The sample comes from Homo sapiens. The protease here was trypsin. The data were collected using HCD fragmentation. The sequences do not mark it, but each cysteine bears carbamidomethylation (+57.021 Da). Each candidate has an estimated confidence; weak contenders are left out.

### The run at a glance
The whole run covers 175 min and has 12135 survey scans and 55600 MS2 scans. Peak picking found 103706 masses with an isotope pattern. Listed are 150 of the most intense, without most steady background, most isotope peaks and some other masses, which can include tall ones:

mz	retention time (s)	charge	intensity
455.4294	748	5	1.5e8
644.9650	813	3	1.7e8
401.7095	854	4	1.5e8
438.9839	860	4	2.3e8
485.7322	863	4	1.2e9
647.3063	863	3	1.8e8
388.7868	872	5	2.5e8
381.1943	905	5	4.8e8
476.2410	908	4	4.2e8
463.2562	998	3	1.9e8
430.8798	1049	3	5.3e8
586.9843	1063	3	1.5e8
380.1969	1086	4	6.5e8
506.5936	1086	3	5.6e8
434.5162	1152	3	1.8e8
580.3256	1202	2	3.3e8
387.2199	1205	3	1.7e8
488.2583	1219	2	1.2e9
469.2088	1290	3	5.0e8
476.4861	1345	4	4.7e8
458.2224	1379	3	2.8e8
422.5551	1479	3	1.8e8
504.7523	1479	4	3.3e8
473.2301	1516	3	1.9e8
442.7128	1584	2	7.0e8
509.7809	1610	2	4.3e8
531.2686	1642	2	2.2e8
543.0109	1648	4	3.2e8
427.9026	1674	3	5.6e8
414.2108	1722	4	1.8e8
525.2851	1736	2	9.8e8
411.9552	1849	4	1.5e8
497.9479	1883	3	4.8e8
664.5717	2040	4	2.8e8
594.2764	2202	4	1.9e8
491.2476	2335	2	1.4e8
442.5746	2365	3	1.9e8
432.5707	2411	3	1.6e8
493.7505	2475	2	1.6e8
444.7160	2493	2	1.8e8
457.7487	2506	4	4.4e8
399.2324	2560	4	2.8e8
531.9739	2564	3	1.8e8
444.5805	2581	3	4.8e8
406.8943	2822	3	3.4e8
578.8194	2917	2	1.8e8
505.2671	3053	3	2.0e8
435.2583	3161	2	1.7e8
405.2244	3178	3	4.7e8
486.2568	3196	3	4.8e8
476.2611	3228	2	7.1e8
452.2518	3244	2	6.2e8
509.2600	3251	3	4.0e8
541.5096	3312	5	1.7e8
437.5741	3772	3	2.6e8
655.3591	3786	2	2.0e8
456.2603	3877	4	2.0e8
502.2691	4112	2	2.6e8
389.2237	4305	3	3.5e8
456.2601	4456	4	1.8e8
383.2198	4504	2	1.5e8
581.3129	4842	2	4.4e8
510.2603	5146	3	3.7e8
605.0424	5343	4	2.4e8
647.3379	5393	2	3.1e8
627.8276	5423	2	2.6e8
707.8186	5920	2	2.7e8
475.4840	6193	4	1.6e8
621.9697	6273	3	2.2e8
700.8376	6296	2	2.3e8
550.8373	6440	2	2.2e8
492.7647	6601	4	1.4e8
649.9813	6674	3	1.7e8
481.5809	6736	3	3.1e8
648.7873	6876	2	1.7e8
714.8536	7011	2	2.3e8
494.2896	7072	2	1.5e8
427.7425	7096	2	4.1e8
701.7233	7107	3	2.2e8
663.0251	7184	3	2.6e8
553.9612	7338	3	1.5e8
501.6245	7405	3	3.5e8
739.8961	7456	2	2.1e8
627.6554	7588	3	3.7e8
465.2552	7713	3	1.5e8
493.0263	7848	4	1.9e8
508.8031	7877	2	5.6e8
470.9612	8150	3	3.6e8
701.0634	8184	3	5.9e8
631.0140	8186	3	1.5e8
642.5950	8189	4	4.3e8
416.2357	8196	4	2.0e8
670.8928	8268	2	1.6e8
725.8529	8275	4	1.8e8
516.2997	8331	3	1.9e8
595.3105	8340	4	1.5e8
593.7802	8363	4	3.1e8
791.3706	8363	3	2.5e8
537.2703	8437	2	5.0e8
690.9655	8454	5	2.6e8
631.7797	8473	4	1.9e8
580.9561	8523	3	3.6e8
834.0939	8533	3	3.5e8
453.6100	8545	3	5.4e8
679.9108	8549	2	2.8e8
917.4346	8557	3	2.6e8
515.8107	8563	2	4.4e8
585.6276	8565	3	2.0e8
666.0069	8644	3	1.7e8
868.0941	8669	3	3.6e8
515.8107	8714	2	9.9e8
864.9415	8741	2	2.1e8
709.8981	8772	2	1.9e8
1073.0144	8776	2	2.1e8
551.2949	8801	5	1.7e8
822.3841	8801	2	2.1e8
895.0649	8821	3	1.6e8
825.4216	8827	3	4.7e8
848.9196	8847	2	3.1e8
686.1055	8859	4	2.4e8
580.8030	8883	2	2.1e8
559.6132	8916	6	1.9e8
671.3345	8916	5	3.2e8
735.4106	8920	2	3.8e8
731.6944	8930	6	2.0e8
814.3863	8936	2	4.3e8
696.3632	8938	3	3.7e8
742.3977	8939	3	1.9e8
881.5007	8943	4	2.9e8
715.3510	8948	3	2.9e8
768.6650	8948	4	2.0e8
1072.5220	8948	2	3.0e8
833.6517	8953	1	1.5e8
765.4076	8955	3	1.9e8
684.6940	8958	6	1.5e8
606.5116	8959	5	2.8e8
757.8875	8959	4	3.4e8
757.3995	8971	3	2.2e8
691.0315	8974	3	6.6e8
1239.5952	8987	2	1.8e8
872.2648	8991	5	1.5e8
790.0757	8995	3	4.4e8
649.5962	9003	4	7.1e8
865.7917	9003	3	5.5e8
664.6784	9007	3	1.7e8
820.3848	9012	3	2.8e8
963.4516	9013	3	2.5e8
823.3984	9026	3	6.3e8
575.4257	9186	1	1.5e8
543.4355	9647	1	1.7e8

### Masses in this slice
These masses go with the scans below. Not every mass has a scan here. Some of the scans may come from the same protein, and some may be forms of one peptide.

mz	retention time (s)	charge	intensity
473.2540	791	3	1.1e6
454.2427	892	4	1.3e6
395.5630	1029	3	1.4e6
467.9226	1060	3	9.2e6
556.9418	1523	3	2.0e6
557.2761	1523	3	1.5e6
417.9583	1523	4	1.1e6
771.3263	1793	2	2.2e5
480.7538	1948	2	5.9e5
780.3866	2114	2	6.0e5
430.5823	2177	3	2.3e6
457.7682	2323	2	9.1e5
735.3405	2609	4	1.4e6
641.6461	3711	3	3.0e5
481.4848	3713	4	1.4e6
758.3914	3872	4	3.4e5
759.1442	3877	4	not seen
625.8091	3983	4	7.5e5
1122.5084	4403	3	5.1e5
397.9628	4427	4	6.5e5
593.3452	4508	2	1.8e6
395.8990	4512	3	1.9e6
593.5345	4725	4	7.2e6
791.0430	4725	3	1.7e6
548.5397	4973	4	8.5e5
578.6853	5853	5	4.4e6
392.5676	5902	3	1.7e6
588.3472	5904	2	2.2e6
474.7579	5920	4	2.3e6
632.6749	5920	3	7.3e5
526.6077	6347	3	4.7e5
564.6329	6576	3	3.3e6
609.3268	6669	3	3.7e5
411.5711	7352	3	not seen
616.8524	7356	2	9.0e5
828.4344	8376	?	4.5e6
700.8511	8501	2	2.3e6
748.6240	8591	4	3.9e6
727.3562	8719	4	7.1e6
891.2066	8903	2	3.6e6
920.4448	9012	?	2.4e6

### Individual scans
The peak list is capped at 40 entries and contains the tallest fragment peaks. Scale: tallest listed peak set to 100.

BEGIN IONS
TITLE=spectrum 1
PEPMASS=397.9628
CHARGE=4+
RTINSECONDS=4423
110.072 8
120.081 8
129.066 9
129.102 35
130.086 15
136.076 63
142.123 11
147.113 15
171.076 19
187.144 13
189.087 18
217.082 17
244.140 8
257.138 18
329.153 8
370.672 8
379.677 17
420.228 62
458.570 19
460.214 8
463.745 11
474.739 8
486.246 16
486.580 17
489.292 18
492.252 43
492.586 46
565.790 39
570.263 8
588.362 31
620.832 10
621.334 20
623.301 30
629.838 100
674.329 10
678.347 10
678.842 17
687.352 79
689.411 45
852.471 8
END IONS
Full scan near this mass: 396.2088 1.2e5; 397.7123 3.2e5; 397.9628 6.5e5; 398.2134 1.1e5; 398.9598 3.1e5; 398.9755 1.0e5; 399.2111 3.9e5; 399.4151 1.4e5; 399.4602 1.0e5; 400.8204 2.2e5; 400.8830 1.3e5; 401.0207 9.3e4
Peak labels: 129.102: y_1-H2O+, 130.086: y_1-NH3+, 136.076: Y immonium, 147.113: y_1+, 187.144: a_2+, 189.087: int TD-CO, 217.082: int TD, 244.140: int SR, 420.228: y_9+++, 458.570: y_10+++, 460.214: int TDSR, 489.292: y_3+, 492.252: y_11+++, 492.586: y_11+++ 13C, 570.263: int SRYY, 588.362: y_4+, 620.832: y_9-H2O++, 621.334: y_9-H2O++ 13C, 629.838: y_9++, 678.347: y_10-H2O++, 678.842: y_10-NH3++, 687.352: y_10++, 689.411: y_5+, 852.471: y_6+
Candidate peptides:
* ITDSRYYTVRWK via the M+1 peak: 99%
From: Neogenin (NEO1, Q92859)

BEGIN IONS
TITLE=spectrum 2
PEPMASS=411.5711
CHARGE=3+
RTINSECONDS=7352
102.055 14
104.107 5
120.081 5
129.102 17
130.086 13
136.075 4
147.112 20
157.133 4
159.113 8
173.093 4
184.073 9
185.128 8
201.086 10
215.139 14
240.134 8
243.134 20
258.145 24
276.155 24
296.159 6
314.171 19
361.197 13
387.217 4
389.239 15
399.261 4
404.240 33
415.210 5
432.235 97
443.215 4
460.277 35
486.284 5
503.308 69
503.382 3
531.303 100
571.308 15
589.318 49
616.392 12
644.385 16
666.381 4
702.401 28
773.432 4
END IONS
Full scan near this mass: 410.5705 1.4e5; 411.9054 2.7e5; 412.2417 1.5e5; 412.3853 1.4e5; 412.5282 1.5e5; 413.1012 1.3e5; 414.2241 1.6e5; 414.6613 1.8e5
Peak labels: 102.055: E immonium, 120.081: F immonium, 129.102: y_1-H2O+, 130.086: y_1-NH3+, 147.112: y_1+, 157.133: int AL-CO, 173.093: int EA-CO, 185.128: int AL, 201.086: int EA, 215.139: int LE-CO, 243.134: int LE, 258.145: y_2-H2O+, 276.155: y_2+, 296.159: int LEA-H2O, 314.171: int LEA, 361.197: b_3+, 387.217: b_7++, 389.239: y_3+, 404.240: a_4+, 415.210: b_4-NH3+, 432.235: b_4+, 443.215: int EALE, 460.277: y_4+, 503.308: a_5+, 531.303: b_5+, 571.308: y_5-H2O+, 589.318: y_5+, 616.392: a_6+, 644.385: b_6+, 702.401: y_6+, 773.432: b_7+
Candidate peptides:
* RFGAVLEALEK: 99%
From: Coiled-coil and C2 domain-containing protein 1B (CC2D1B, Q5T0F9)

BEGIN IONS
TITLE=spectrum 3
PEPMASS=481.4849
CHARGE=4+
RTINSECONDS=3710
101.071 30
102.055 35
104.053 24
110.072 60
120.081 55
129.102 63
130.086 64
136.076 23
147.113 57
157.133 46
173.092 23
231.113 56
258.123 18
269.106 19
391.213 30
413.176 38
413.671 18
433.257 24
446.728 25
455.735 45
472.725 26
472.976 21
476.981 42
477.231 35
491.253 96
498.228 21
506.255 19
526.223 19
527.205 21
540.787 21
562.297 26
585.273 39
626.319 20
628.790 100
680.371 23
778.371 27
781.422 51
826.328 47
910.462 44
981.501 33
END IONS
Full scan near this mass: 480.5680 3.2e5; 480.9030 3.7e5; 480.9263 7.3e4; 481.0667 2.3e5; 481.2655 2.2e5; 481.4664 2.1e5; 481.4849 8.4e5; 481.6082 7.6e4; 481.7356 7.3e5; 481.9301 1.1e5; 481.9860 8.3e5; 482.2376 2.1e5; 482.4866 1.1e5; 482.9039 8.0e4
Peak labels: 101.071: a_1+, 102.055: E immonium, 104.053: M immonium, 110.072: H immonium, 120.081: F immonium, 129.102: y_1-H2O+, 130.086: y_1-NH3+, 147.113: y_1+, 258.123: b_2-H2O+, 269.106: int MH, 391.213: y_6++, 413.176: b_7-H2O++, 413.671: b_7-NH3++, 446.728: y_7-H2O++, 455.735: y_7++, 476.981: precursor-H2O++++, 477.231: precursor-NH3++++, 491.253: y_8++, 498.228: b_9-H2O++, 506.255: y_13+++, 526.223: b_4-H2O+, 527.205: b_4-NH3+, 540.787: y_9++, 562.297: y_4-NH3+, 626.319: y_11++, 680.371: y_5+, 781.422: y_6+, 826.328: b_7-NH3+, 910.462: y_7+, 981.501: y_8+
Candidate peptides:
* QFMHQGNVAETTRFEK: 99%
From: Coiled-coil and C2 domain-containing protein 1B (CC2D1B, Q5T0F9)

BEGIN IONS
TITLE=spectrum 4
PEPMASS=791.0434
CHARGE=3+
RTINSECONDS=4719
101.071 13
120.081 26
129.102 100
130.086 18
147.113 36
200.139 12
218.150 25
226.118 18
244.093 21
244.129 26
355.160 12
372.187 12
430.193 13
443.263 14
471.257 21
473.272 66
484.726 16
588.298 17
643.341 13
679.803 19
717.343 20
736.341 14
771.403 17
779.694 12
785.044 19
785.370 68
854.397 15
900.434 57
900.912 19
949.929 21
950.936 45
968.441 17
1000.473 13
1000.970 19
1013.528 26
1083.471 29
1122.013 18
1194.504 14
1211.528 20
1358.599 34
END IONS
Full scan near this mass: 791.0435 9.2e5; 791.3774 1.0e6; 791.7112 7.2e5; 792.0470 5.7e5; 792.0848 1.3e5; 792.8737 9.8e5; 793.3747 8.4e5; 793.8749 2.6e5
Peak labels: 101.071: Q immonium, 120.081: F immonium, 129.102: y_1-H2O+, 130.086: y_1-NH3+, 147.113: y_1+, 200.139: y_2-H2O+, 218.150: y_2+, 226.118: b_2-H2O+, 244.093: int DQ, 244.129: b_2+, 355.160: b_3-NH3+, 372.187: b_3+, 430.193: int TAQE, 443.263: a_4+, 471.257: b_4+, 473.272: y_5+, 484.726: y_9++, 588.298: y_6+, 643.341: b_6+, 679.803: y_12++, 717.343: y_7+, 736.341: y_13++, 771.403: b_7+, 785.044: precursor-H2O+++, 785.370: precursor-NH3+++, 854.397: y_8+, 900.434: b_8+, 949.929: b_16++, 950.936: y_17++, 968.441: y_9+, 1000.473: y_18++, 1000.970: y_18++ 13C, 1013.528: b_9+, 1083.471: y_10+, 1122.013: y_20++, 1194.504: y_11-NH3+, 1211.528: y_11+, 1358.599: y_12+
Candidate peptides:
* KDQVTAQEIFQDNHEDGPTAK: 99%
From: X-ray repair cross-complementing protein 5 (XRCC5, P13010)

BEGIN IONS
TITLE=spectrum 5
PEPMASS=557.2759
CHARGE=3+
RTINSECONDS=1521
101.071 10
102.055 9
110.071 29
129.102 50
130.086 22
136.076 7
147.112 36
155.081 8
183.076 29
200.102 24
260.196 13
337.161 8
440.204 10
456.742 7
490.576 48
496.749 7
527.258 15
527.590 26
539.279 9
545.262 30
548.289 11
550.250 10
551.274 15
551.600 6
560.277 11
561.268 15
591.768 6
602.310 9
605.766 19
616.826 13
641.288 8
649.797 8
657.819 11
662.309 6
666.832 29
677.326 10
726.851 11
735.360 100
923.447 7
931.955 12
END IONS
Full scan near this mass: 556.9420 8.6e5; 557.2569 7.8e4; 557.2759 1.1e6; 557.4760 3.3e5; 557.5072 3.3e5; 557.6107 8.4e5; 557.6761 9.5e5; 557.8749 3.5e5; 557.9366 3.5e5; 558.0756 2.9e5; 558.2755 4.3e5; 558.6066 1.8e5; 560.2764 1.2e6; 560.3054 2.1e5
Peak labels: 101.071: Q immonium, 102.055: E immonium, 110.071: H immonium, 129.102: y_1-H2O+, 130.086: y_1-NH3+, 147.112: y_1+, 183.076: b_2-NH3+, 200.102: b_2+, 260.196: y_2+, 337.161: b_3+, 440.204: b_7++, 490.576: y_11+++, 496.749: b_8++, 548.289: y_4+, 561.268: b_9++, 602.310: y_9++, 641.288: b_10++, 666.832: y_10++, 677.326: y_5+, 726.851: y_11-NH3++, 735.360: y_11++
Candidate peptides:
* AQHEREQLECQLK via the M+1 peak: 99%
From: Tax1-binding protein 1 (TAX1BP1, Q86VP1)

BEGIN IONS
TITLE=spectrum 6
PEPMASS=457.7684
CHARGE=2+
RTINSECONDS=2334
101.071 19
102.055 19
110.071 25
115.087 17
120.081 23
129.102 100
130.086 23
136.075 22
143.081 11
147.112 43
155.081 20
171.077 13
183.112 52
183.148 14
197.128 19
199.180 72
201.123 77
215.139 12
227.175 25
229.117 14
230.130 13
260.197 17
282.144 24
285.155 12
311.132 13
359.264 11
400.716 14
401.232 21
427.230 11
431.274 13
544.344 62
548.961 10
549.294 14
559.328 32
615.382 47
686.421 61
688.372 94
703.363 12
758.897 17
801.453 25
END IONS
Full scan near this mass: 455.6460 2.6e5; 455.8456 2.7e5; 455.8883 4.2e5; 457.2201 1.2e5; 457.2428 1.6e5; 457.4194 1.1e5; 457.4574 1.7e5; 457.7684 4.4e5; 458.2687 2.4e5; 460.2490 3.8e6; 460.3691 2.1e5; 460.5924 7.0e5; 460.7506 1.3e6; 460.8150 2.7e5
Peak labels: 101.071: Q immonium, 102.055: a_1+, 129.102: y_1-H2O+, 130.086: y_1-NH3+, 147.112: y_1+, 201.123: a_2+, 229.117: b_2+, 260.197: y_2+, 282.144: b_3-H2O+, 285.155: int GQV, 359.264: y_3+, 544.344: y_5+, 615.382: y_6+, 686.421: y_7+
Candidate peptides:
* EVAAGQVLK: 99%
From: Astrotactin-1 (ASTN1, O14525)

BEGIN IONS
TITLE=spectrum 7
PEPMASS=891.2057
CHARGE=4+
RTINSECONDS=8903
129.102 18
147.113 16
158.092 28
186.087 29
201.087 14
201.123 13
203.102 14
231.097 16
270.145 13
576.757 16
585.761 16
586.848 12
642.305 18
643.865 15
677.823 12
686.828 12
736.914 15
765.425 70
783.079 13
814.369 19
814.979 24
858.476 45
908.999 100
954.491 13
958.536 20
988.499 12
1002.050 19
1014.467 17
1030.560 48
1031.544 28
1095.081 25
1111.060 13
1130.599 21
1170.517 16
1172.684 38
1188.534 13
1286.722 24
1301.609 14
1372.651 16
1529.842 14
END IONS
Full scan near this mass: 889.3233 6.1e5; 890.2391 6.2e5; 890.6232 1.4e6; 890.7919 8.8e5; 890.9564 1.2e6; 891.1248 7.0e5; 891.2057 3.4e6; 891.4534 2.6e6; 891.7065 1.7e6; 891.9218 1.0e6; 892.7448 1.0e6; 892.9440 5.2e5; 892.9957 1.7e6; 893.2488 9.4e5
Peak labels: 129.102: y_1-H2O+, 147.113: y_1+, 158.092: int QG-CO, 186.087: int QG, 201.087: int AE, 201.123: int SL, 203.102: a_2+, 231.097: b_2+, 585.761: b_12-H2O++, 586.848: y_10++, 642.305: b_13-H2O++, 643.865: y_11++, 677.823: b_14-H2O++, 686.828: b_14++, 736.914: y_13++, 765.425: y_14++, 814.369: b_17-H2O++, 858.476: y_16++, 908.999: y_17++, 958.536: y_18++, 1002.050: y_19++, 1014.467: b_10+, 1030.560: y_20++, 1095.081: y_21++, 1130.599: y_22++, 1170.517: b_12-H2O+, 1172.684: y_10+, 1188.534: b_12+, 1286.722: y_11+, 1301.609: b_13+, 1372.651: b_14+, 1529.842: y_14+
Candidate peptides:
* TEQGGAHFSVSSLAEGSVTSVGSVNPAENFRVLVK via the M+1 peak: 90%
From: X-ray repair cross-complementing protein 5 (XRCC5, P13010)

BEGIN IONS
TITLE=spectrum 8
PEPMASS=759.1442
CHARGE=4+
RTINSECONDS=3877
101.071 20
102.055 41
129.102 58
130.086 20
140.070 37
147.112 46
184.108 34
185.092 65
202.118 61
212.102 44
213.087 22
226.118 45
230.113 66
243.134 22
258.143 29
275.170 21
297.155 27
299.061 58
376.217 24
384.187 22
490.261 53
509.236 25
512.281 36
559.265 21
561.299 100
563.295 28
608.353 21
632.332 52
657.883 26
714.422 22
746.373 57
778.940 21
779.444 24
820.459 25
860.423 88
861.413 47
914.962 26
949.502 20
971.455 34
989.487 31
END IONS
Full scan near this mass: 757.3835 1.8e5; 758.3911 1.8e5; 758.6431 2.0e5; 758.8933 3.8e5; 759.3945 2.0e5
Peak labels: 101.071: a_1+, 102.055: E immonium, 129.102: y_1-H2O+, 130.086: y_1-NH3+, 147.112: y_1+, 202.118: a_2+, 212.102: b_2-H2O+, 213.087: b_2-NH3+, 226.118: int PQ, 230.113: b_2+, 243.134: int IE, 258.143: y_2-NH3+, 275.170: y_2+, 297.155: int PQA, 376.217: y_3+, 384.187: int PQAS, 490.261: y_4+, 509.236: b_5-NH3+, 512.281: int PQASK, 559.265: y_10++, 561.299: y_5+, 632.332: y_6+, 746.373: y_7+, 860.423: y_8+, 971.455: y_9-NH3+
Candidate peptides:
* QTPQASKPPAPKTPIIEEEQNNAANTQK via the M+3 peak: 90%
From: Oxidation resistance protein 1 (OXR1, Q8N573)

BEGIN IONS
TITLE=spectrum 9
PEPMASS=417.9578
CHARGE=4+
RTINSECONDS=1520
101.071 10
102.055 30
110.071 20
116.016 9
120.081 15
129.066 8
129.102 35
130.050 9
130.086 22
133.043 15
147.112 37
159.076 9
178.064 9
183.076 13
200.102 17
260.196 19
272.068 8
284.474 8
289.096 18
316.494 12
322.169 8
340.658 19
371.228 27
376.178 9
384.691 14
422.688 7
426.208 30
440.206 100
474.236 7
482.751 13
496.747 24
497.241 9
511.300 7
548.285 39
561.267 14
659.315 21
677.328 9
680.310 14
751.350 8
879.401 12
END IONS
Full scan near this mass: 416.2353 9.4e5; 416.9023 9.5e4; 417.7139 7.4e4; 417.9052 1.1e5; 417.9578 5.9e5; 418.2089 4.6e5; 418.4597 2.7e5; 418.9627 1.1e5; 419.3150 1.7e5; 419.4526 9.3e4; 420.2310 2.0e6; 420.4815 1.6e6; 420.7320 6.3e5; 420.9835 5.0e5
Peak labels: 101.071: Q immonium, 102.055: E immonium, 110.071: H immonium, 129.102: y_1-H2O+, 130.086: y_1-NH3+, 133.043: C(cam) immonium, 147.112: y_1+, 183.076: b_2-NH3+, 200.102: b_2+, 260.196: y_2+, 289.096: int CQ, 371.228: y_3-NH3+, 376.178: b_6++, 440.206: b_7++, 496.747: b_8++, 548.285: y_4+, 561.267: b_9++, 659.315: y_5-H2O+, 677.328: y_5+, 751.350: b_6+, 879.401: b_7+
Candidate peptides:
* AQHEREQLECQLK: 99%
From: Tax1-binding protein 1 (TAX1BP1, Q86VP1)

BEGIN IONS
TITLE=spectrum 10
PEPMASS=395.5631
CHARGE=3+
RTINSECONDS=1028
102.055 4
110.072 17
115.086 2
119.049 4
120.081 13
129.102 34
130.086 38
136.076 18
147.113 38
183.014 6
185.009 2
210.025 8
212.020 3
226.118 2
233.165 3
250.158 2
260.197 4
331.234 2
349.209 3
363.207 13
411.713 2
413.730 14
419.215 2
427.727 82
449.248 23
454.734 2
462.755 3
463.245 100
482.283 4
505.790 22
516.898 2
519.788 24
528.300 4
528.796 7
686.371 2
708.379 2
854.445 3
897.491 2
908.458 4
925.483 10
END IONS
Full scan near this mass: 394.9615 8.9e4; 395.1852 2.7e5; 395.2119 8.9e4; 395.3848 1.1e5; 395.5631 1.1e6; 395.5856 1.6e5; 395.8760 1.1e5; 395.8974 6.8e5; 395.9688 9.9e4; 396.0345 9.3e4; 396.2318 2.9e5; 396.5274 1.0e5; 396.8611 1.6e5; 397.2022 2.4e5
Peak labels: 102.055: E immonium, 129.102: y_1-H2O+, 130.086: y_1-NH3+, 147.113: y_1+, 250.158: b_4++, 260.197: y_2+, 331.234: y_3+, 363.207: b_6++, 419.215: b_7-NH3++, 427.727: b_7++, 454.734: b_8-NH3++, 463.245: b_8++, 482.283: b_4-NH3+, 519.788: b_9++, 686.371: y_6+, 708.379: b_6-NH3+, 854.445: b_7+, 897.491: a_8+, 908.458: b_8-NH3+, 925.483: b_8+
Candidate peptides:
* RRVSPEEAIK: 99%
From: Eukaryotic translation initiation factor 2 subunit 1 (EIF2S1, P05198)

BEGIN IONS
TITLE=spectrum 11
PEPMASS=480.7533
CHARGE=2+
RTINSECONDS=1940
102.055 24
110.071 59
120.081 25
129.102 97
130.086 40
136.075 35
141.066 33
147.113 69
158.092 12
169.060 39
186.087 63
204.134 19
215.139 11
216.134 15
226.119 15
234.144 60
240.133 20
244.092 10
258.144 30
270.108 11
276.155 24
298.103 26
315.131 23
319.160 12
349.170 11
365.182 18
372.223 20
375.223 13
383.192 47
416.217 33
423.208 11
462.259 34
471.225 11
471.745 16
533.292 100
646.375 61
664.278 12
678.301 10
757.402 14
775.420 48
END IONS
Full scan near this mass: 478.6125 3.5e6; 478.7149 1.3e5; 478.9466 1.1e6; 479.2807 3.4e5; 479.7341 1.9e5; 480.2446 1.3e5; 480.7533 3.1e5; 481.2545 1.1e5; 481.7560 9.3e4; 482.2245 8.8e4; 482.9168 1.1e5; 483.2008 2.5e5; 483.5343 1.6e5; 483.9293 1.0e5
Peak labels: 102.055: E immonium, 129.102: y_1-H2O+, 130.086: y_1-NH3+, 147.113: y_1+, 158.092: a_2+, 169.060: b_2-NH3+, 186.087: b_2+, 244.092: int NE, 258.144: y_2-H2O+, 276.155: y_2+, 298.103: b_3-NH3+, 315.131: b_3+, 375.223: y_3+, 462.259: y_4+, 471.745: precursor-H2O++, 533.292: y_5+, 646.375: y_6+, 757.402: y_7-H2O+, 775.420: y_7+
Candidate peptides:
* ANELASVEK: 99%
From: Guanine nucleotide exchange protein SMCR8 (SMCR8, Q8TEV9)

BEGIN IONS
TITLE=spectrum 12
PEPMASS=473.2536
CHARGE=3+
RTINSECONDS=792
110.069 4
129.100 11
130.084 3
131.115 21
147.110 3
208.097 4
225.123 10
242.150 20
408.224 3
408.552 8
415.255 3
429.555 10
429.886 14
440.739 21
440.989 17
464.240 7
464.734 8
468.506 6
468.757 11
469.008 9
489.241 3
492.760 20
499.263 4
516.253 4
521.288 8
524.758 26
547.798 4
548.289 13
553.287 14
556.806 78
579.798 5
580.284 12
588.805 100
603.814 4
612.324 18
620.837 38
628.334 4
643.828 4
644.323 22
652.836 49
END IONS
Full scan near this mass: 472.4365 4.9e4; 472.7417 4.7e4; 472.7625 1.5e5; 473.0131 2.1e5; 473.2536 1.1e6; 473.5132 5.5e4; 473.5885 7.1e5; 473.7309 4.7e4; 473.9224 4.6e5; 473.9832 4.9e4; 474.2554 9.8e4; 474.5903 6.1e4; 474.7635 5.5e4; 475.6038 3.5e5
Peak labels: 110.069: H immonium, 130.084: y_1-NH3+, 147.110: y_1+, 225.123: b_2-NH3+, 242.150: b_2+, 521.288: y_4+, 553.287: y_9++, 556.806: y_10-CH4SO++, 579.798: y_10-H2O++, 588.805: y_10++, 620.837: y_11-CH4SO++, 643.828: y_11-H2O++, 644.323: y_11-NH3++, 652.836: y_11++
Candidate peptides:
* IQASFRGHM[+15.9949]ARK: 90%
From: Neurogranin (NRGN, Q92686)

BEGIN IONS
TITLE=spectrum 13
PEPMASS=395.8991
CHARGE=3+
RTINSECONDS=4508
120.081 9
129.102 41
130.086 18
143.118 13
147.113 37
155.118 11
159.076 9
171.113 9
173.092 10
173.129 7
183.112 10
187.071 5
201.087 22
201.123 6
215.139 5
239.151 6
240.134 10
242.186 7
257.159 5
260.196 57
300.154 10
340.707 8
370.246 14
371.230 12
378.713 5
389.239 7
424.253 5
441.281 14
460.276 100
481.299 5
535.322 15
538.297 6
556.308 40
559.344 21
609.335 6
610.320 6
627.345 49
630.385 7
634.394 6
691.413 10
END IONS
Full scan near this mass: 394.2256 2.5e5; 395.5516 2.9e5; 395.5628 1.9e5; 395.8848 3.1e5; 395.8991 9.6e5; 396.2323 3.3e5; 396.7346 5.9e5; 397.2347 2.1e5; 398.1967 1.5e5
Peak labels: 120.081: b_2-H2O++, 129.102: y_1-H2O+, 130.086: y_1-NH3+, 143.118: int AV-CO, 147.113: y_1+, 159.076: int AD-CO, 171.113: int AV, 173.092: int AE-CO, 187.071: int AD, 201.087: int AE, 239.151: b_2-H2O+, 240.134: b_2-NH3+, 242.186: y_2-H2O+, 257.159: b_2+, 260.196: y_2+, 300.154: int LAD, 370.246: b_3+, 371.230: y_3-H2O+, 389.239: y_3+, 424.253: b_4-NH3+, 441.281: b_4+, 460.276: y_4+, 538.297: b_5-H2O+, 556.308: b_5+, 559.344: y_5+, 609.335: b_6-H2O+, 610.320: b_6-NH3+, 627.345: b_6+, 630.385: y_6+
Candidate peptides:
* KQLADAVAELK: 99%
From: Tax1-binding protein 1 (TAX1BP1, Q86VP1)

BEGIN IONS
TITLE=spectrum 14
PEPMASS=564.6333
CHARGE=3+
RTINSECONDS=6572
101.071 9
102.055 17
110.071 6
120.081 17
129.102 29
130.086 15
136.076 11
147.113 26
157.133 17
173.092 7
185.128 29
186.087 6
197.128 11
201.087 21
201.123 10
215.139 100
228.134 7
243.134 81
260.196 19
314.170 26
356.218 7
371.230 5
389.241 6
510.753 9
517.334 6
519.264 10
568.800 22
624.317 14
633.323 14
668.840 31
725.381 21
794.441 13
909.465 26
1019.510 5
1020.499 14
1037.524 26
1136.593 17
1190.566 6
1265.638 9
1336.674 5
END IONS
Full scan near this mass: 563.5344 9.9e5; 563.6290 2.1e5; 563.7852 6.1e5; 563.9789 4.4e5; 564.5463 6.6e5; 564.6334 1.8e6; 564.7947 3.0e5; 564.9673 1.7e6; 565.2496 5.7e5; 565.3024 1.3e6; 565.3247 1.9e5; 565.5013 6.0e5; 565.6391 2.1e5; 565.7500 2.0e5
Peak labels: 101.071: Q immonium, 102.055: E immonium, 129.102: y_1-H2O+, 130.086: y_1-NH3+, 136.076: Y immonium, 147.113: y_1+, 157.133: int LA-CO, 173.092: int AE-CO, 185.128: int LA, 201.087: int AE, 215.139: a_2+, 228.134: int VQ, 243.134: b_2+, 260.196: y_2+, 314.170: int ELA, 356.218: b_3+, 371.230: y_3-H2O+, 389.241: y_3+, 510.753: y_8-NH3++, 517.334: y_4+, 519.264: y_8++, 568.800: y_9++, 624.317: y_10-H2O++, 633.323: y_10++, 668.840: y_11++, 725.381: y_12++, 794.441: y_6+, 909.465: y_7+, 1019.510: y_8-H2O+, 1020.499: y_8-NH3+, 1037.524: y_8+, 1136.593: y_9+, 1265.638: y_10+, 1336.674: y_11+
Candidate peptides:
* LELAEVQDNYKELK: 99%
From: Tax1-binding protein 1 (TAX1BP1, Q86VP1)

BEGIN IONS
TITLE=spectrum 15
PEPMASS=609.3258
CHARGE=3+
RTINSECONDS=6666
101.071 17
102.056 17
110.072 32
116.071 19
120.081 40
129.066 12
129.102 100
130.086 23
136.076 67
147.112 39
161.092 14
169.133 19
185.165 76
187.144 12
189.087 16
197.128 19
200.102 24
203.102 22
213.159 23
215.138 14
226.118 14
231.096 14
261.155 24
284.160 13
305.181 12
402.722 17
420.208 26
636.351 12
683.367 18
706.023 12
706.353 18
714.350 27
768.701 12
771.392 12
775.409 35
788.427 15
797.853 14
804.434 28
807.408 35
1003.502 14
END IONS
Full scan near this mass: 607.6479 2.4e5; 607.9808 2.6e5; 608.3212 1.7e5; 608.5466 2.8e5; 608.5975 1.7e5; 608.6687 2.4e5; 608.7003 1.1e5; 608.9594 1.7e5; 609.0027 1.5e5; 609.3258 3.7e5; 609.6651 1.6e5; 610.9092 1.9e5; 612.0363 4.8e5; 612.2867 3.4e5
Peak labels: 101.071: Q immonium, 102.056: E immonium, 120.081: F immonium, 129.102: y_1-H2O+, 130.086: y_1-NH3+, 147.112: y_1+, 185.165: a_2+, 213.159: b_2+, 261.155: y_2+, 683.367: b_11++, 775.409: y_13-CH4SO++, 807.408: y_13++
Candidate peptides:
* VITM[+15.9949]FVQRQVFAENK: 90%
From: X-ray repair cross-complementing protein 5 (XRCC5, P13010)

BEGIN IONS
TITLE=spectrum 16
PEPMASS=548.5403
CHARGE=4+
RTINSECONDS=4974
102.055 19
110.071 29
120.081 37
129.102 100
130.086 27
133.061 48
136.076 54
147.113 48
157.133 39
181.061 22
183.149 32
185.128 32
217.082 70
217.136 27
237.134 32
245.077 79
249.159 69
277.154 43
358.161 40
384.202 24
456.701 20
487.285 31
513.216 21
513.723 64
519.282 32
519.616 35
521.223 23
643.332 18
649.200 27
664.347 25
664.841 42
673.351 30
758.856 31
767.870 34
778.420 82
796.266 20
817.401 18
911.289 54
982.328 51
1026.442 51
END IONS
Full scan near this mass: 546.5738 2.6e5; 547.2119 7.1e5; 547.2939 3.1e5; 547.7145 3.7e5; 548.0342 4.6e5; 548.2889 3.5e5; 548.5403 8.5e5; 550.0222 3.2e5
Peak labels: 102.055: E immonium, 129.102: y_1-H2O+, 130.086: y_1-NH3+, 136.076: Y immonium, 147.113: y_1+, 217.082: a_2+, 245.077: b_2+, 358.161: b_3+, 487.285: y_4+, 519.282: y_13+++, 519.616: y_13+++ 13C, 521.223: b_4+, 664.347: y_11-H2O++, 664.841: y_11-NH3++, 673.351: y_11++, 778.420: y_13++
Candidate peptides:
* DEIYIPLQEEDTKKPKDK via the M+2 peak: 90%
From: Probable E3 ubiquitin-protein ligase HECTD4 (HECTD4, Q9Y4D8)

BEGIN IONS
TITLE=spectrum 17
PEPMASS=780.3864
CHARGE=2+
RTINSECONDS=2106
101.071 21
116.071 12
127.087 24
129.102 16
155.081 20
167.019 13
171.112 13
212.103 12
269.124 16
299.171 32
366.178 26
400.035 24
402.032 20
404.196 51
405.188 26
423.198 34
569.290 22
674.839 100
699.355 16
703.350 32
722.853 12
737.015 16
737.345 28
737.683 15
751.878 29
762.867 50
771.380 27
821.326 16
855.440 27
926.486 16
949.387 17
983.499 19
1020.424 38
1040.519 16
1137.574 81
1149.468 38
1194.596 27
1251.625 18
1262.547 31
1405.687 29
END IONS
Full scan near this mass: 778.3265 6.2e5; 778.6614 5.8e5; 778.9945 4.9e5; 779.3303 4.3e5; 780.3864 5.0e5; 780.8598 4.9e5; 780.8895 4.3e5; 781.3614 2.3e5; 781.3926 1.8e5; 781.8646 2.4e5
Peak labels: 116.071: y_1+, 127.087: a_2+, 155.081: b_2+, 171.112: int VA, 212.103: b_3+, 269.124: y_4-H2O+, 299.171: int AGVA, 366.178: b_5+, 405.188: b_6-H2O+, 423.198: b_6+, 569.290: y_15++, 674.839: y_18++, 699.355: y_9+, 703.350: y_19++, 722.853: b_20++, 751.878: y_20++, 771.380: precursor-H2O++, 855.440: y_11+, 926.486: y_12+, 983.499: y_13+, 1040.519: y_14+, 1137.574: y_15+, 1194.596: y_16+, 1251.625: y_17+, 1405.687: y_19+
Candidate peptides:
* GPGPGGPGGAGVARGGAGGGP: 99%
From: Neurogranin (NRGN, Q92686)

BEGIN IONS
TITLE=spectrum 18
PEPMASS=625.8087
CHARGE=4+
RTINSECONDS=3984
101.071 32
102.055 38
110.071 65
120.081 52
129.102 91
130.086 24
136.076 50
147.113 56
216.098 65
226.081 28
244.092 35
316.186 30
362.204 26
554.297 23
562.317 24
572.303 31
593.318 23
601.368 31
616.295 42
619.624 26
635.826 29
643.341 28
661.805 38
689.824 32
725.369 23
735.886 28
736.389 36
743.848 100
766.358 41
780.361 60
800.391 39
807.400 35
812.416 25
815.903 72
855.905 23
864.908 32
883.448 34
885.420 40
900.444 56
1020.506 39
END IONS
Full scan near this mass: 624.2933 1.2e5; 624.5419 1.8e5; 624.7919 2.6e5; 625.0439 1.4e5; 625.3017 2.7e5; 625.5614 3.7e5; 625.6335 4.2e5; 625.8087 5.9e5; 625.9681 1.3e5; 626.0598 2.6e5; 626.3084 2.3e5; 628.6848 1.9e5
Peak labels: 101.071: Q immonium, 102.055: E immonium, 110.071: H immonium, 120.081: F immonium, 129.102: y_1-H2O+, 130.086: y_1-NH3+, 147.113: y_1+, 216.098: int DQ-CO, 244.092: int DQ, 554.297: b_5-H2O+, 572.303: b_5+, 601.368: y_6+, 619.624: y_16+++, 635.826: b_11-H2O++, 643.341: b_6+, 661.805: y_12-NH3++, 743.848: y_13++, 800.391: y_14++, 855.905: y_15-H2O++, 864.908: y_15++, 900.444: b_8+
Candidate peptides:
* KDQVTAQEIFQDNHEDGPTAKK via the M+1 peak: 90%
From: X-ray repair cross-complementing protein 5 (XRCC5, P13010)

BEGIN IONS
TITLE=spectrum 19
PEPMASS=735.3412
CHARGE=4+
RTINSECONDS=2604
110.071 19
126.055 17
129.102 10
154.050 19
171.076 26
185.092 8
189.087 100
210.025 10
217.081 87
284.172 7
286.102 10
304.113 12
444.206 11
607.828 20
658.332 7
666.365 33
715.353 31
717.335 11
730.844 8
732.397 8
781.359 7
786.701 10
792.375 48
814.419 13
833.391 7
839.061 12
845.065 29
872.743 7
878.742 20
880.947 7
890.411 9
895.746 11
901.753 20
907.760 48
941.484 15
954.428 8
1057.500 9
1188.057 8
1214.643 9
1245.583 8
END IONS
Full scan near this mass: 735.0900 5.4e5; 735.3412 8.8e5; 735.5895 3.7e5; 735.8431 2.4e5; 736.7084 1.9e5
Peak labels: 110.071: H immonium, 129.102: y_1-H2O+, 189.087: a_2+, 217.081: b_2+, 284.172: y_2+, 286.102: b_3-H2O+, 304.113: b_3+, 444.206: y_3+, 658.332: y_5+, 715.353: y_6+, 792.375: y_21+++, 814.419: y_7+, 845.065: y_23+++, 878.742: y_24+++, 907.760: y_25+++, 1057.500: y_9+, 1188.057: y_21++, 1245.583: y_11+
Candidate peptides:
* SESTGTPGHLRSDTEHSTNEVGTLCHK via the M+1 peak: 90%
From: Oxidation resistance protein 1 (OXR1, Q8N573)

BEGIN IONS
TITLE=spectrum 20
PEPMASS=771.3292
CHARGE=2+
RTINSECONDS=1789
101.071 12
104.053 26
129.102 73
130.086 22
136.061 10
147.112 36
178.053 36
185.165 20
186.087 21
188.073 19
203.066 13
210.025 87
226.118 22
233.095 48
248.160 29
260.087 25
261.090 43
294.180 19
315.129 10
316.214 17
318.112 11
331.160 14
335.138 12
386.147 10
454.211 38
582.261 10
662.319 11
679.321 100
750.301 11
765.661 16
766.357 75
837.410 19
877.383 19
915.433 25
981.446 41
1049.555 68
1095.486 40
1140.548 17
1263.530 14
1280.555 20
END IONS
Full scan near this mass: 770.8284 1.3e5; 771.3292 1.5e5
Peak labels: 101.071: Q immonium, 104.053: M immonium, 129.102: y_1-H2O+, 130.086: y_1-NH3+, 147.112: y_1+, 186.087: int GQ, 226.118: int PQ, 233.095: a_2+, 261.090: b_2+, 294.180: y_2+, 315.129: int EGQ, 318.112: b_3+, 386.147: int PQC, 454.211: y_3+, 582.261: y_4+, 679.321: y_5+, 766.357: y_6+, 877.383: y_7-NH3+, 981.446: y_8+, 1095.486: y_9+, 1263.530: y_11-NH3+, 1280.555: y_11+
Candidate peptides:
* MEGQNSQSPQCFK via the M+1 peak: 99%
From: Tax1-binding protein 1 (TAX1BP1, Q86VP1)

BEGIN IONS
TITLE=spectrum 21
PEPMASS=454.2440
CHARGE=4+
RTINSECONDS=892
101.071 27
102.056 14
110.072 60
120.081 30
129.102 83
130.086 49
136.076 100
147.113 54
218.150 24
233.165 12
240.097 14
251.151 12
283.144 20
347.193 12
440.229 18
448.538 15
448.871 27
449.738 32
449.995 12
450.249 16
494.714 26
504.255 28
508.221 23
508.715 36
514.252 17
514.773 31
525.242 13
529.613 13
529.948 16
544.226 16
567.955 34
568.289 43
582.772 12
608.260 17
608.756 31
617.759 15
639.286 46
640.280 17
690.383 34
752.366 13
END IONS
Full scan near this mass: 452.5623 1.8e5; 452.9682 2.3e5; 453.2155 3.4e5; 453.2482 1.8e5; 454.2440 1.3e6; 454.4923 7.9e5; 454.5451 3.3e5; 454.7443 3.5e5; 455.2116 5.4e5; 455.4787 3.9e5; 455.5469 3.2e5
Peak labels: 101.071: a_1+, 102.056: E immonium, 129.102: y_1-H2O+, 130.086: y_1-NH3+, 147.113: y_1+, 218.150: y_2+, 240.097: b_2-NH3+, 347.193: y_3+, 440.229: b_7-H2O++, 449.738: precursor-H2O++++, 449.995: precursor-NH3++++, 450.249: y_8-H2O++, 504.255: b_8-H2O++, 514.773: y_9-NH3++, 525.242: b_4-NH3+, 639.286: b_5-NH3+, 690.383: y_6+, 752.366: b_6-NH3+
Candidate peptides:
* QQRENIQQVSQKEAK: 90%
From: Oxidation resistance protein 1 (OXR1, Q8N573)

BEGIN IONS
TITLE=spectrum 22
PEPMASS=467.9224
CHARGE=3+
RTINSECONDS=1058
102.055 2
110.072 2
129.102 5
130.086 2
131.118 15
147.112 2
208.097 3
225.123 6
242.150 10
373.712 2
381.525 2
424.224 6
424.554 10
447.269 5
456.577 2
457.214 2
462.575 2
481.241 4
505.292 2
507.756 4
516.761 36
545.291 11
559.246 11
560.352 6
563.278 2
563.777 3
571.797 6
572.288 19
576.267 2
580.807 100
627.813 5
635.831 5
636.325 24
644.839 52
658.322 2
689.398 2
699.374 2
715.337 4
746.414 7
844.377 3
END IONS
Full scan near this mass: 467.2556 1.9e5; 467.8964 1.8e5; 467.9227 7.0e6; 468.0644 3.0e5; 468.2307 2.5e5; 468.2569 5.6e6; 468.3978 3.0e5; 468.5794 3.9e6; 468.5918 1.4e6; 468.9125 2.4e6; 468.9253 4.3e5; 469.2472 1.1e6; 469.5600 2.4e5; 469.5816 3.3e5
Compared with scan 12, this peptide measures about 15.99 Da lighter. Shared peaks include scan 12's b_2+ and y_1+. Moved by the same mass, divided by the ion's charge: scan 12's y_4+ to 505.292, y_9++ to 545.291, y_10++ to 580.807, y_11++ to 644.839.
Peak labels: 110.072: H immonium, 129.102: y_1-H2O+, 130.086: y_1-NH3+, 147.112: y_1+, 225.123: b_2-NH3+, 242.150: b_2+, 505.292: y_4+, 545.291: y_9++, 580.807: y_10++, 635.831: y_11-H2O++, 636.325: y_11-NH3++, 644.839: y_11++, 699.374: y_6+
Candidate peptides:
* IQASFRGHMARK: 99%
From: Neurogranin (NRGN, Q92686)

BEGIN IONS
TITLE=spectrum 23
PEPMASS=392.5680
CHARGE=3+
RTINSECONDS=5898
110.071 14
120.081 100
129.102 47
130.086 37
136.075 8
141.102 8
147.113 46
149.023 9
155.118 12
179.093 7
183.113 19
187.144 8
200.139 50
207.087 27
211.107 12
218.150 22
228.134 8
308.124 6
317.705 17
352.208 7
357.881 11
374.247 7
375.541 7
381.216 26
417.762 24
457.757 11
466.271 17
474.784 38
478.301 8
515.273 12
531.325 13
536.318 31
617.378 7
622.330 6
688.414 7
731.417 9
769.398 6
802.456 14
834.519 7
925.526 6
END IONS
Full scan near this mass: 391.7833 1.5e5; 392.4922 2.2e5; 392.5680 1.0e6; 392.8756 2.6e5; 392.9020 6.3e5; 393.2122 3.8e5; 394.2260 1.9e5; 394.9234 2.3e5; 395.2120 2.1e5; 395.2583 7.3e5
Peak labels: 120.081: F immonium, 129.102: y_1-H2O+, 130.086: y_1-NH3+, 147.113: y_1+, 200.139: a_2+, 211.107: b_2-NH3+, 218.150: y_2+, 228.134: b_2+, 317.705: y_5++, 374.247: y_6++, 417.762: y_7++, 466.271: y_8-NH3++, 474.784: y_8++, 478.301: y_4+, 531.325: y_9++, 617.378: y_5-NH3+, 834.519: y_7+
Candidate peptides:
* NLNSIRFLAK: 99%
From: Glutamyl-tRNA(Gln) amidotransferase subunit B, mitochondrial (GATB, O75879)

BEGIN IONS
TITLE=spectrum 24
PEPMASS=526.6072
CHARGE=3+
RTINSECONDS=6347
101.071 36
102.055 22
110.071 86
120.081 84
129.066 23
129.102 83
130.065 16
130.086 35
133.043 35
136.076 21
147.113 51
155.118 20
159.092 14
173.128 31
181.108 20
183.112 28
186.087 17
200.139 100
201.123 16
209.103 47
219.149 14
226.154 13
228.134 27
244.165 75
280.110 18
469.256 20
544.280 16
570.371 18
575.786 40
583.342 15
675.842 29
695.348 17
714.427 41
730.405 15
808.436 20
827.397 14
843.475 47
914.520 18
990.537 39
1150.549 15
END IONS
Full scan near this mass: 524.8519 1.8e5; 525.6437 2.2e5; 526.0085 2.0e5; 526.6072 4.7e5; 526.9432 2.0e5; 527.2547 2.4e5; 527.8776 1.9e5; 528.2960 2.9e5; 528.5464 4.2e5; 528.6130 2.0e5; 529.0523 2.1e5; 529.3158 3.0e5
Peak labels: 102.055: E immonium, 120.081: F immonium, 129.102: y_1-H2O+, 130.086: y_1-NH3+, 133.043: C(cam) immonium, 147.113: y_1+, 200.139: a_2+, 201.123: y_2-NH3+, 228.134: b_2+, 570.371: y_5+, 575.786: y_10++, 675.842: y_12++, 714.427: y_7+, 843.475: y_8+, 990.537: y_9+, 1150.549: y_10+
Candidate peptides:
* NLSLCFEGSPRVAK: 99%
From: Calmin (CLMN, Q96JQ2)

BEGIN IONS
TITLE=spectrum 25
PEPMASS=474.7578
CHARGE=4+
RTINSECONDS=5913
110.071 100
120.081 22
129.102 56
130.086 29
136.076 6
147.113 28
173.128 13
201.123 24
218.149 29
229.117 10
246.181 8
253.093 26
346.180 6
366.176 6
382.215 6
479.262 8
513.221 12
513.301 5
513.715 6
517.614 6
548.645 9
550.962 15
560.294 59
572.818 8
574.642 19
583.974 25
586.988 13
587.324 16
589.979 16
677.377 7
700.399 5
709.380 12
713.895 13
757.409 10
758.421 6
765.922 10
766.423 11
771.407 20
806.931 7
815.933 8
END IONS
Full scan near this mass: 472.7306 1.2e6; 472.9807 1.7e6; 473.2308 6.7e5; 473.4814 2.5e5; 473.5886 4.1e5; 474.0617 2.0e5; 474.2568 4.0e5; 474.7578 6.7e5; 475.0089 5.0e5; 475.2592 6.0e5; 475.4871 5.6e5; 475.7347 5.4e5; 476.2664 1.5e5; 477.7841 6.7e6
Peak labels: 110.071: H immonium, 129.102: y_1-H2O+, 130.086: y_1-NH3+, 147.113: y_1+, 201.123: y_2-NH3+, 218.149: y_2+, 229.117: int DL, 253.093: b_2+, 346.180: y_6++, 366.176: b_3+, 479.262: b_4+, 548.645: y_15+++, 560.294: b_15+++, 583.974: b_16+++, 586.988: y_16+++, 587.324: y_16+++ 13C, 709.380: y_13++, 757.409: y_14-NH3++, 765.922: y_14++, 766.423: y_14++ 13C
Candidate peptides:
* HDLLLARTIGDRMGEAK: 90%
From: G-protein-signaling modulator 1 (GPSM1, Q86YR5)

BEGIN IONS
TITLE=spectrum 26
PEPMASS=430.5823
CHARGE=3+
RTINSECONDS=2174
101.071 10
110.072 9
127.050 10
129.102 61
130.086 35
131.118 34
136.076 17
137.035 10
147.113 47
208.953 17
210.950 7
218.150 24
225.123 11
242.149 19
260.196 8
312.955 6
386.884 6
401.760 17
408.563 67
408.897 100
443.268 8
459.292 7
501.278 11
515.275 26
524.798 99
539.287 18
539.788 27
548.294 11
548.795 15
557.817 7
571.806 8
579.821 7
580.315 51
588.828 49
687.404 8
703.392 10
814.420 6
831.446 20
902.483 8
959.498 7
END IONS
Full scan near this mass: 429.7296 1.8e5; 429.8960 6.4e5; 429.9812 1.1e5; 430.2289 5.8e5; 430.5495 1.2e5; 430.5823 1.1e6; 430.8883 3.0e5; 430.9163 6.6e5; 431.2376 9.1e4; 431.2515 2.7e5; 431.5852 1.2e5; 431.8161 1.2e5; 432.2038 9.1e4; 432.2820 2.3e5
Peak labels: 101.071: Q immonium, 129.102: y_1-H2O+, 130.086: y_1-NH3+, 136.076: Y immonium, 147.113: y_1+, 218.150: y_2+, 225.123: b_2-NH3+, 242.149: b_2+, 443.268: y_8++, 459.292: y_4+, 524.798: y_9++, 580.315: y_10-NH3++, 588.828: y_10++, 814.420: b_7-NH3+, 831.446: b_7+
Candidate peptides:
* LQYQRAALQAK: 99%
From: Coiled-coil and C2 domain-containing protein 1B (CC2D1B, Q5T0F9)

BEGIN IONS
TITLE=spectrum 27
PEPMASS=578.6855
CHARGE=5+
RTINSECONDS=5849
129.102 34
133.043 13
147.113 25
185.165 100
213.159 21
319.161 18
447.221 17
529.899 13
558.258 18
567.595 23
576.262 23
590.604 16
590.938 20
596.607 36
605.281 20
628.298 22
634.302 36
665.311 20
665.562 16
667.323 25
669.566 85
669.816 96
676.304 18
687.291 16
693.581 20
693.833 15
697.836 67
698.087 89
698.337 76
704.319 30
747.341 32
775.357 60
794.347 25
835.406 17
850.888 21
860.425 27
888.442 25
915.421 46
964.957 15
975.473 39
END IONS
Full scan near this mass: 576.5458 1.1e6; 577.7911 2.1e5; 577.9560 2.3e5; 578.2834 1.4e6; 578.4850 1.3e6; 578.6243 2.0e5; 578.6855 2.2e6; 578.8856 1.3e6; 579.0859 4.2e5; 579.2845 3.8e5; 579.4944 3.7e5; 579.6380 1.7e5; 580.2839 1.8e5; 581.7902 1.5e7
Peak labels: 129.102: y_1-H2O+, 133.043: C(cam) immonium, 147.113: y_1+, 185.165: a_2+, 213.159: b_2+, 319.161: y_3+, 447.221: y_4+, 576.262: y_5+, 667.323: b_17+++, 687.291: y_6-NH3+, 704.319: y_6+, 775.357: y_7+, 835.406: y_14++, 915.421: y_15++, 964.957: y_16++, 975.473: y_9+
Candidate peptides:
* VLGRFDEAAVCCQRHLSIAQEQGDK via the M+2 peak: 99%
From: G-protein-signaling modulator 1 (GPSM1, Q86YR5)

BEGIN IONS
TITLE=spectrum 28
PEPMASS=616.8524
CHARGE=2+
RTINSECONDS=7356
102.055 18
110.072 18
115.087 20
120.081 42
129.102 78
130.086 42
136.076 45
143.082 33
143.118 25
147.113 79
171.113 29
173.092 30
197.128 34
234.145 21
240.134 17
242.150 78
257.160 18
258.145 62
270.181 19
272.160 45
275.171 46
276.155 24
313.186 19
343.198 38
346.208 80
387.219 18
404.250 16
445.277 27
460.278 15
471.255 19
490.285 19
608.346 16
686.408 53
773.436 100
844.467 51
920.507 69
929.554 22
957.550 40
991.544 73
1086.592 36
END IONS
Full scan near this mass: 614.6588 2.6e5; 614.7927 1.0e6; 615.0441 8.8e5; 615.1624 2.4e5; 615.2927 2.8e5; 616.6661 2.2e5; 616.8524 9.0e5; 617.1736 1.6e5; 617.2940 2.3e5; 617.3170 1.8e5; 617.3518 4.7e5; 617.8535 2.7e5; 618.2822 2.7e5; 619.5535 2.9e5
The same neutral mass as scan 2, at another charge and at about the same time. Recurring here: scan 2's b_7+, b_7++, y_1+, y_2+ and y_4+.
Peak labels: 102.055: E immonium, 120.081: F immonium, 129.102: y_1-H2O+, 130.086: y_1-NH3+, 147.113: y_1+, 258.145: y_2-H2O+, 276.155: y_2+, 387.219: b_7++, 460.278: y_4+, 608.346: precursor-NH3++, 773.436: b_7+, 844.467: b_8+, 929.554: a_9+, 957.550: b_9+, 1086.592: b_10+
Candidate peptides:
* RFGAVLEALEK: 90%
From: Coiled-coil and C2 domain-containing protein 1B (CC2D1B, Q5T0F9)

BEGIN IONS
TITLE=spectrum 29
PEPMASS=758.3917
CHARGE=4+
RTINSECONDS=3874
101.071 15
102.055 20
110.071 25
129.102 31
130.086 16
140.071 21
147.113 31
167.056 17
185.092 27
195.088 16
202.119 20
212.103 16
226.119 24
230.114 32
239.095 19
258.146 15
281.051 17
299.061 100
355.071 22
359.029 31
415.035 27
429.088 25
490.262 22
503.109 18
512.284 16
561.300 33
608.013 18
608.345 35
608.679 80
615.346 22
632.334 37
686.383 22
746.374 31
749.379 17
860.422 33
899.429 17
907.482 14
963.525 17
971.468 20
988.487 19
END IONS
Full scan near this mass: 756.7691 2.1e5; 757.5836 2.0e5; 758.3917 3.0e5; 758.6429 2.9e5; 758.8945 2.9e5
Peak labels: 101.071: a_1+, 102.055: E immonium, 129.102: y_1-H2O+, 130.086: y_1-NH3+, 147.113: y_1+, 202.119: a_2+, 212.103: b_2-H2O+, 230.114: b_2+, 258.146: y_2-NH3+, 490.262: y_4+, 512.284: int PQASK, 561.300: y_5+, 632.334: y_6+, 746.374: y_7+, 860.422: y_8+, 988.487: y_9+
Candidate peptides:
* QTPQASKPPAPKTPIIEEEQNNAANTQK: 90%
From: Oxidation resistance protein 1 (OXR1, Q8N573)

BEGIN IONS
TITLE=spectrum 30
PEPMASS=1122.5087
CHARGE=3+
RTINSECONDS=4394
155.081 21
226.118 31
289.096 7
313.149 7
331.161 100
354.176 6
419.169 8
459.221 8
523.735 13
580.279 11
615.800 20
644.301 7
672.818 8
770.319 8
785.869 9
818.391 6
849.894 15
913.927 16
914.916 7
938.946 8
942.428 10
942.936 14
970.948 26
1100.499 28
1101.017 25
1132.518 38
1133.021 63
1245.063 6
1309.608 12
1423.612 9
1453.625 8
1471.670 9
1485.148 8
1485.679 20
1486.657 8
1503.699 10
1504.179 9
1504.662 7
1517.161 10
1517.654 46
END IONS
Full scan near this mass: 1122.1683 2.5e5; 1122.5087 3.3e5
Peak labels: 155.081: int GP, 226.118: int PQ, 289.096: int QC, 313.149: y_4-H2O+, 331.161: y_4+, 354.176: int PQQ, 419.169: b_3+, 459.221: y_5+, 523.735: b_8++, 580.279: b_9++, 615.800: b_10++, 644.301: b_11++, 672.818: b_12++, 770.319: int PQQQCQ, 785.869: b_14++, 849.894: b_15++, 913.927: b_17++, 942.428: b_18++, 942.936: b_18++ 13C, 970.948: b_19++, 1100.499: y_10+, 1132.518: b_22++, 1133.021: b_22++ 13C, 1245.063: b_24++, 1423.612: y_13+, 1517.161: b_28++, 1517.654: b_28++ 13C
Candidate peptides:
* RM[+15.9949]DEQRVDLAGGPEQGAGGPPEPQQQCQPGAS via the M+2 peak: 75%
* RM[+15.9949]DEQRVDLAGGPEQGAGGPPEPQQ[+0.9840]QCQPGAS via the M+1 peak: 10%
From: G-protein-signaling modulator 1 (GPSM1, Q86YR5)

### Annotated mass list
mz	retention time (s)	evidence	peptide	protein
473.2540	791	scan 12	IQASFRGHM[+15.9949]ARK	NRGN
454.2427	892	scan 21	QQRENIQQVSQKEAK	OXR1
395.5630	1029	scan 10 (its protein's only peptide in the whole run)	RRVSPEEAIK	EIF2S1 (rests on one peptide)
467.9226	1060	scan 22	IQASFRGHMARK	NRGN
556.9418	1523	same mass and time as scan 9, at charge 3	AQHEREQLECQLK	TAX1BP1
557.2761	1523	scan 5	AQHEREQLECQLK via the M+1 peak	TAX1BP1
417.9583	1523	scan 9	AQHEREQLECQLK	TAX1BP1
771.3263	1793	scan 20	MEGQNSQSPQCFK via the M+1 peak	TAX1BP1
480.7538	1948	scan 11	ANELASVEK	SMCR8
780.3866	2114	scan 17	GPGPGGPGGAGVARGGAGGGP	NRGN
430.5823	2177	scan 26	LQYQRAALQAK	CC2D1B
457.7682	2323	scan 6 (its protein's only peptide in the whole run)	EVAAGQVLK	ASTN1 (rests on one peptide)
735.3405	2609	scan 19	SESTGTPGHLRSDTEHSTNEVGTLCHK via the M+1 peak	OXR1
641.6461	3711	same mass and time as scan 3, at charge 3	QFMHQGNVAETTRFEK	CC2D1B
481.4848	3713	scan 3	QFMHQGNVAETTRFEK	CC2D1B
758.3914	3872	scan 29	QTPQASKPPAPKTPIIEEEQNNAANTQK	OXR1
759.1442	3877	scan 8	QTPQASKPPAPKTPIIEEEQNNAANTQK via the M+3 peak	OXR1
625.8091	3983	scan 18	KDQVTAQEIFQDNHEDGPTAKK via the M+1 peak	XRCC5
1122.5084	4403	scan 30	RM[+15.9949]DEQRVDLAGGPEQGAGGPPEPQQQCQPGAS via the M+2 peak (uncertain)	GPSM1
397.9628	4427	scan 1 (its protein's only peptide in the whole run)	ITDSRYYTVRWK via the M+1 peak	NEO1 (rests on one peptide)
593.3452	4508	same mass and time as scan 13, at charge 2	KQLADAVAELK	TAX1BP1
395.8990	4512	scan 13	KQLADAVAELK	TAX1BP1
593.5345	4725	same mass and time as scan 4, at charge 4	KDQVTAQEIFQDNHEDGPTAK	XRCC5
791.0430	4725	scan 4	KDQVTAQEIFQDNHEDGPTAK	XRCC5
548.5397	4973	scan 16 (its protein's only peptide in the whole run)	DEIYIPLQEEDTKKPKDK via the M+2 peak	HECTD4 (rests on one peptide)
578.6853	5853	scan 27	VLGRFDEAAVCCQRHLSIAQEQGDK via the M+2 peak	GPSM1
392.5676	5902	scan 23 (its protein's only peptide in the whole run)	NLNSIRFLAK	GATB (rests on one peptide)
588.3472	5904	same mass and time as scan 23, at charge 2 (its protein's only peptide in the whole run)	NLNSIRFLAK	GATB (rests on one peptide)
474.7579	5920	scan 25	HDLLLARTIGDRMGEAK	GPSM1
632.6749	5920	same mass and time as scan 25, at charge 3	HDLLLARTIGDRMGEAK	GPSM1
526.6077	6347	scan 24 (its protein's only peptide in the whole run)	NLSLCFEGSPRVAK	CLMN (rests on one peptide)
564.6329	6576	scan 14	LELAEVQDNYKELK	TAX1BP1
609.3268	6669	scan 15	VITM[+15.9949]FVQRQVFAENK	XRCC5
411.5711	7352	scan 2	RFGAVLEALEK	CC2D1B
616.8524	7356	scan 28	RFGAVLEALEK	CC2D1B
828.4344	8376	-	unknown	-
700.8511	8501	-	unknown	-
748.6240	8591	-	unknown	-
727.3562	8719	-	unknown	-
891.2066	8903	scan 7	TEQGGAHFSVSSLAEGSVTSVGSVNPAENFRVLVK via the M+1 peak	XRCC5
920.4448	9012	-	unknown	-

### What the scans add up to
- Scans 2, 3, 26 and 28: 3 peptides of Coiled-coil and C2 domain-containing protein 1B (CC2D1B, Q5T0F9). These scans cover residues 315-325, 545-555 and 640-655 of its 858 residues.
- Scans 4, 7, 15 and 18: 4 peptides of X-ray repair cross-complementing protein 5 (XRCC5, P13010). These scans cover residues 37-51, 545-566 and 569-603 of its 732 residues.
- Scans 5, 9, 13, 14 and 20: 4 peptides of Tax1-binding protein 1 (TAX1BP1, Q86VP1). These scans cover residues 262-274, 403-413, 578-591 and 602-614 of its 789 residues.
- Scans 8, 19, 21 and 29: 3 peptides of Oxidation resistance protein 1 (OXR1, Q8N573). These scans cover residues 33-60, 386-412 and 517-531 of its 874 residues.
- Scans 12, 17 and 22: 2 peptides of Neurogranin (NRGN, Q92686). These scans cover residues 33-44 and 55-75 of its 78 residues.
- Scans 25, 27 and 30: 3 peptides of G-protein-signaling modulator 1 (GPSM1, Q86YR5). These scans cover residues 91-107, 118-142 and 644-675 of its 675 residues.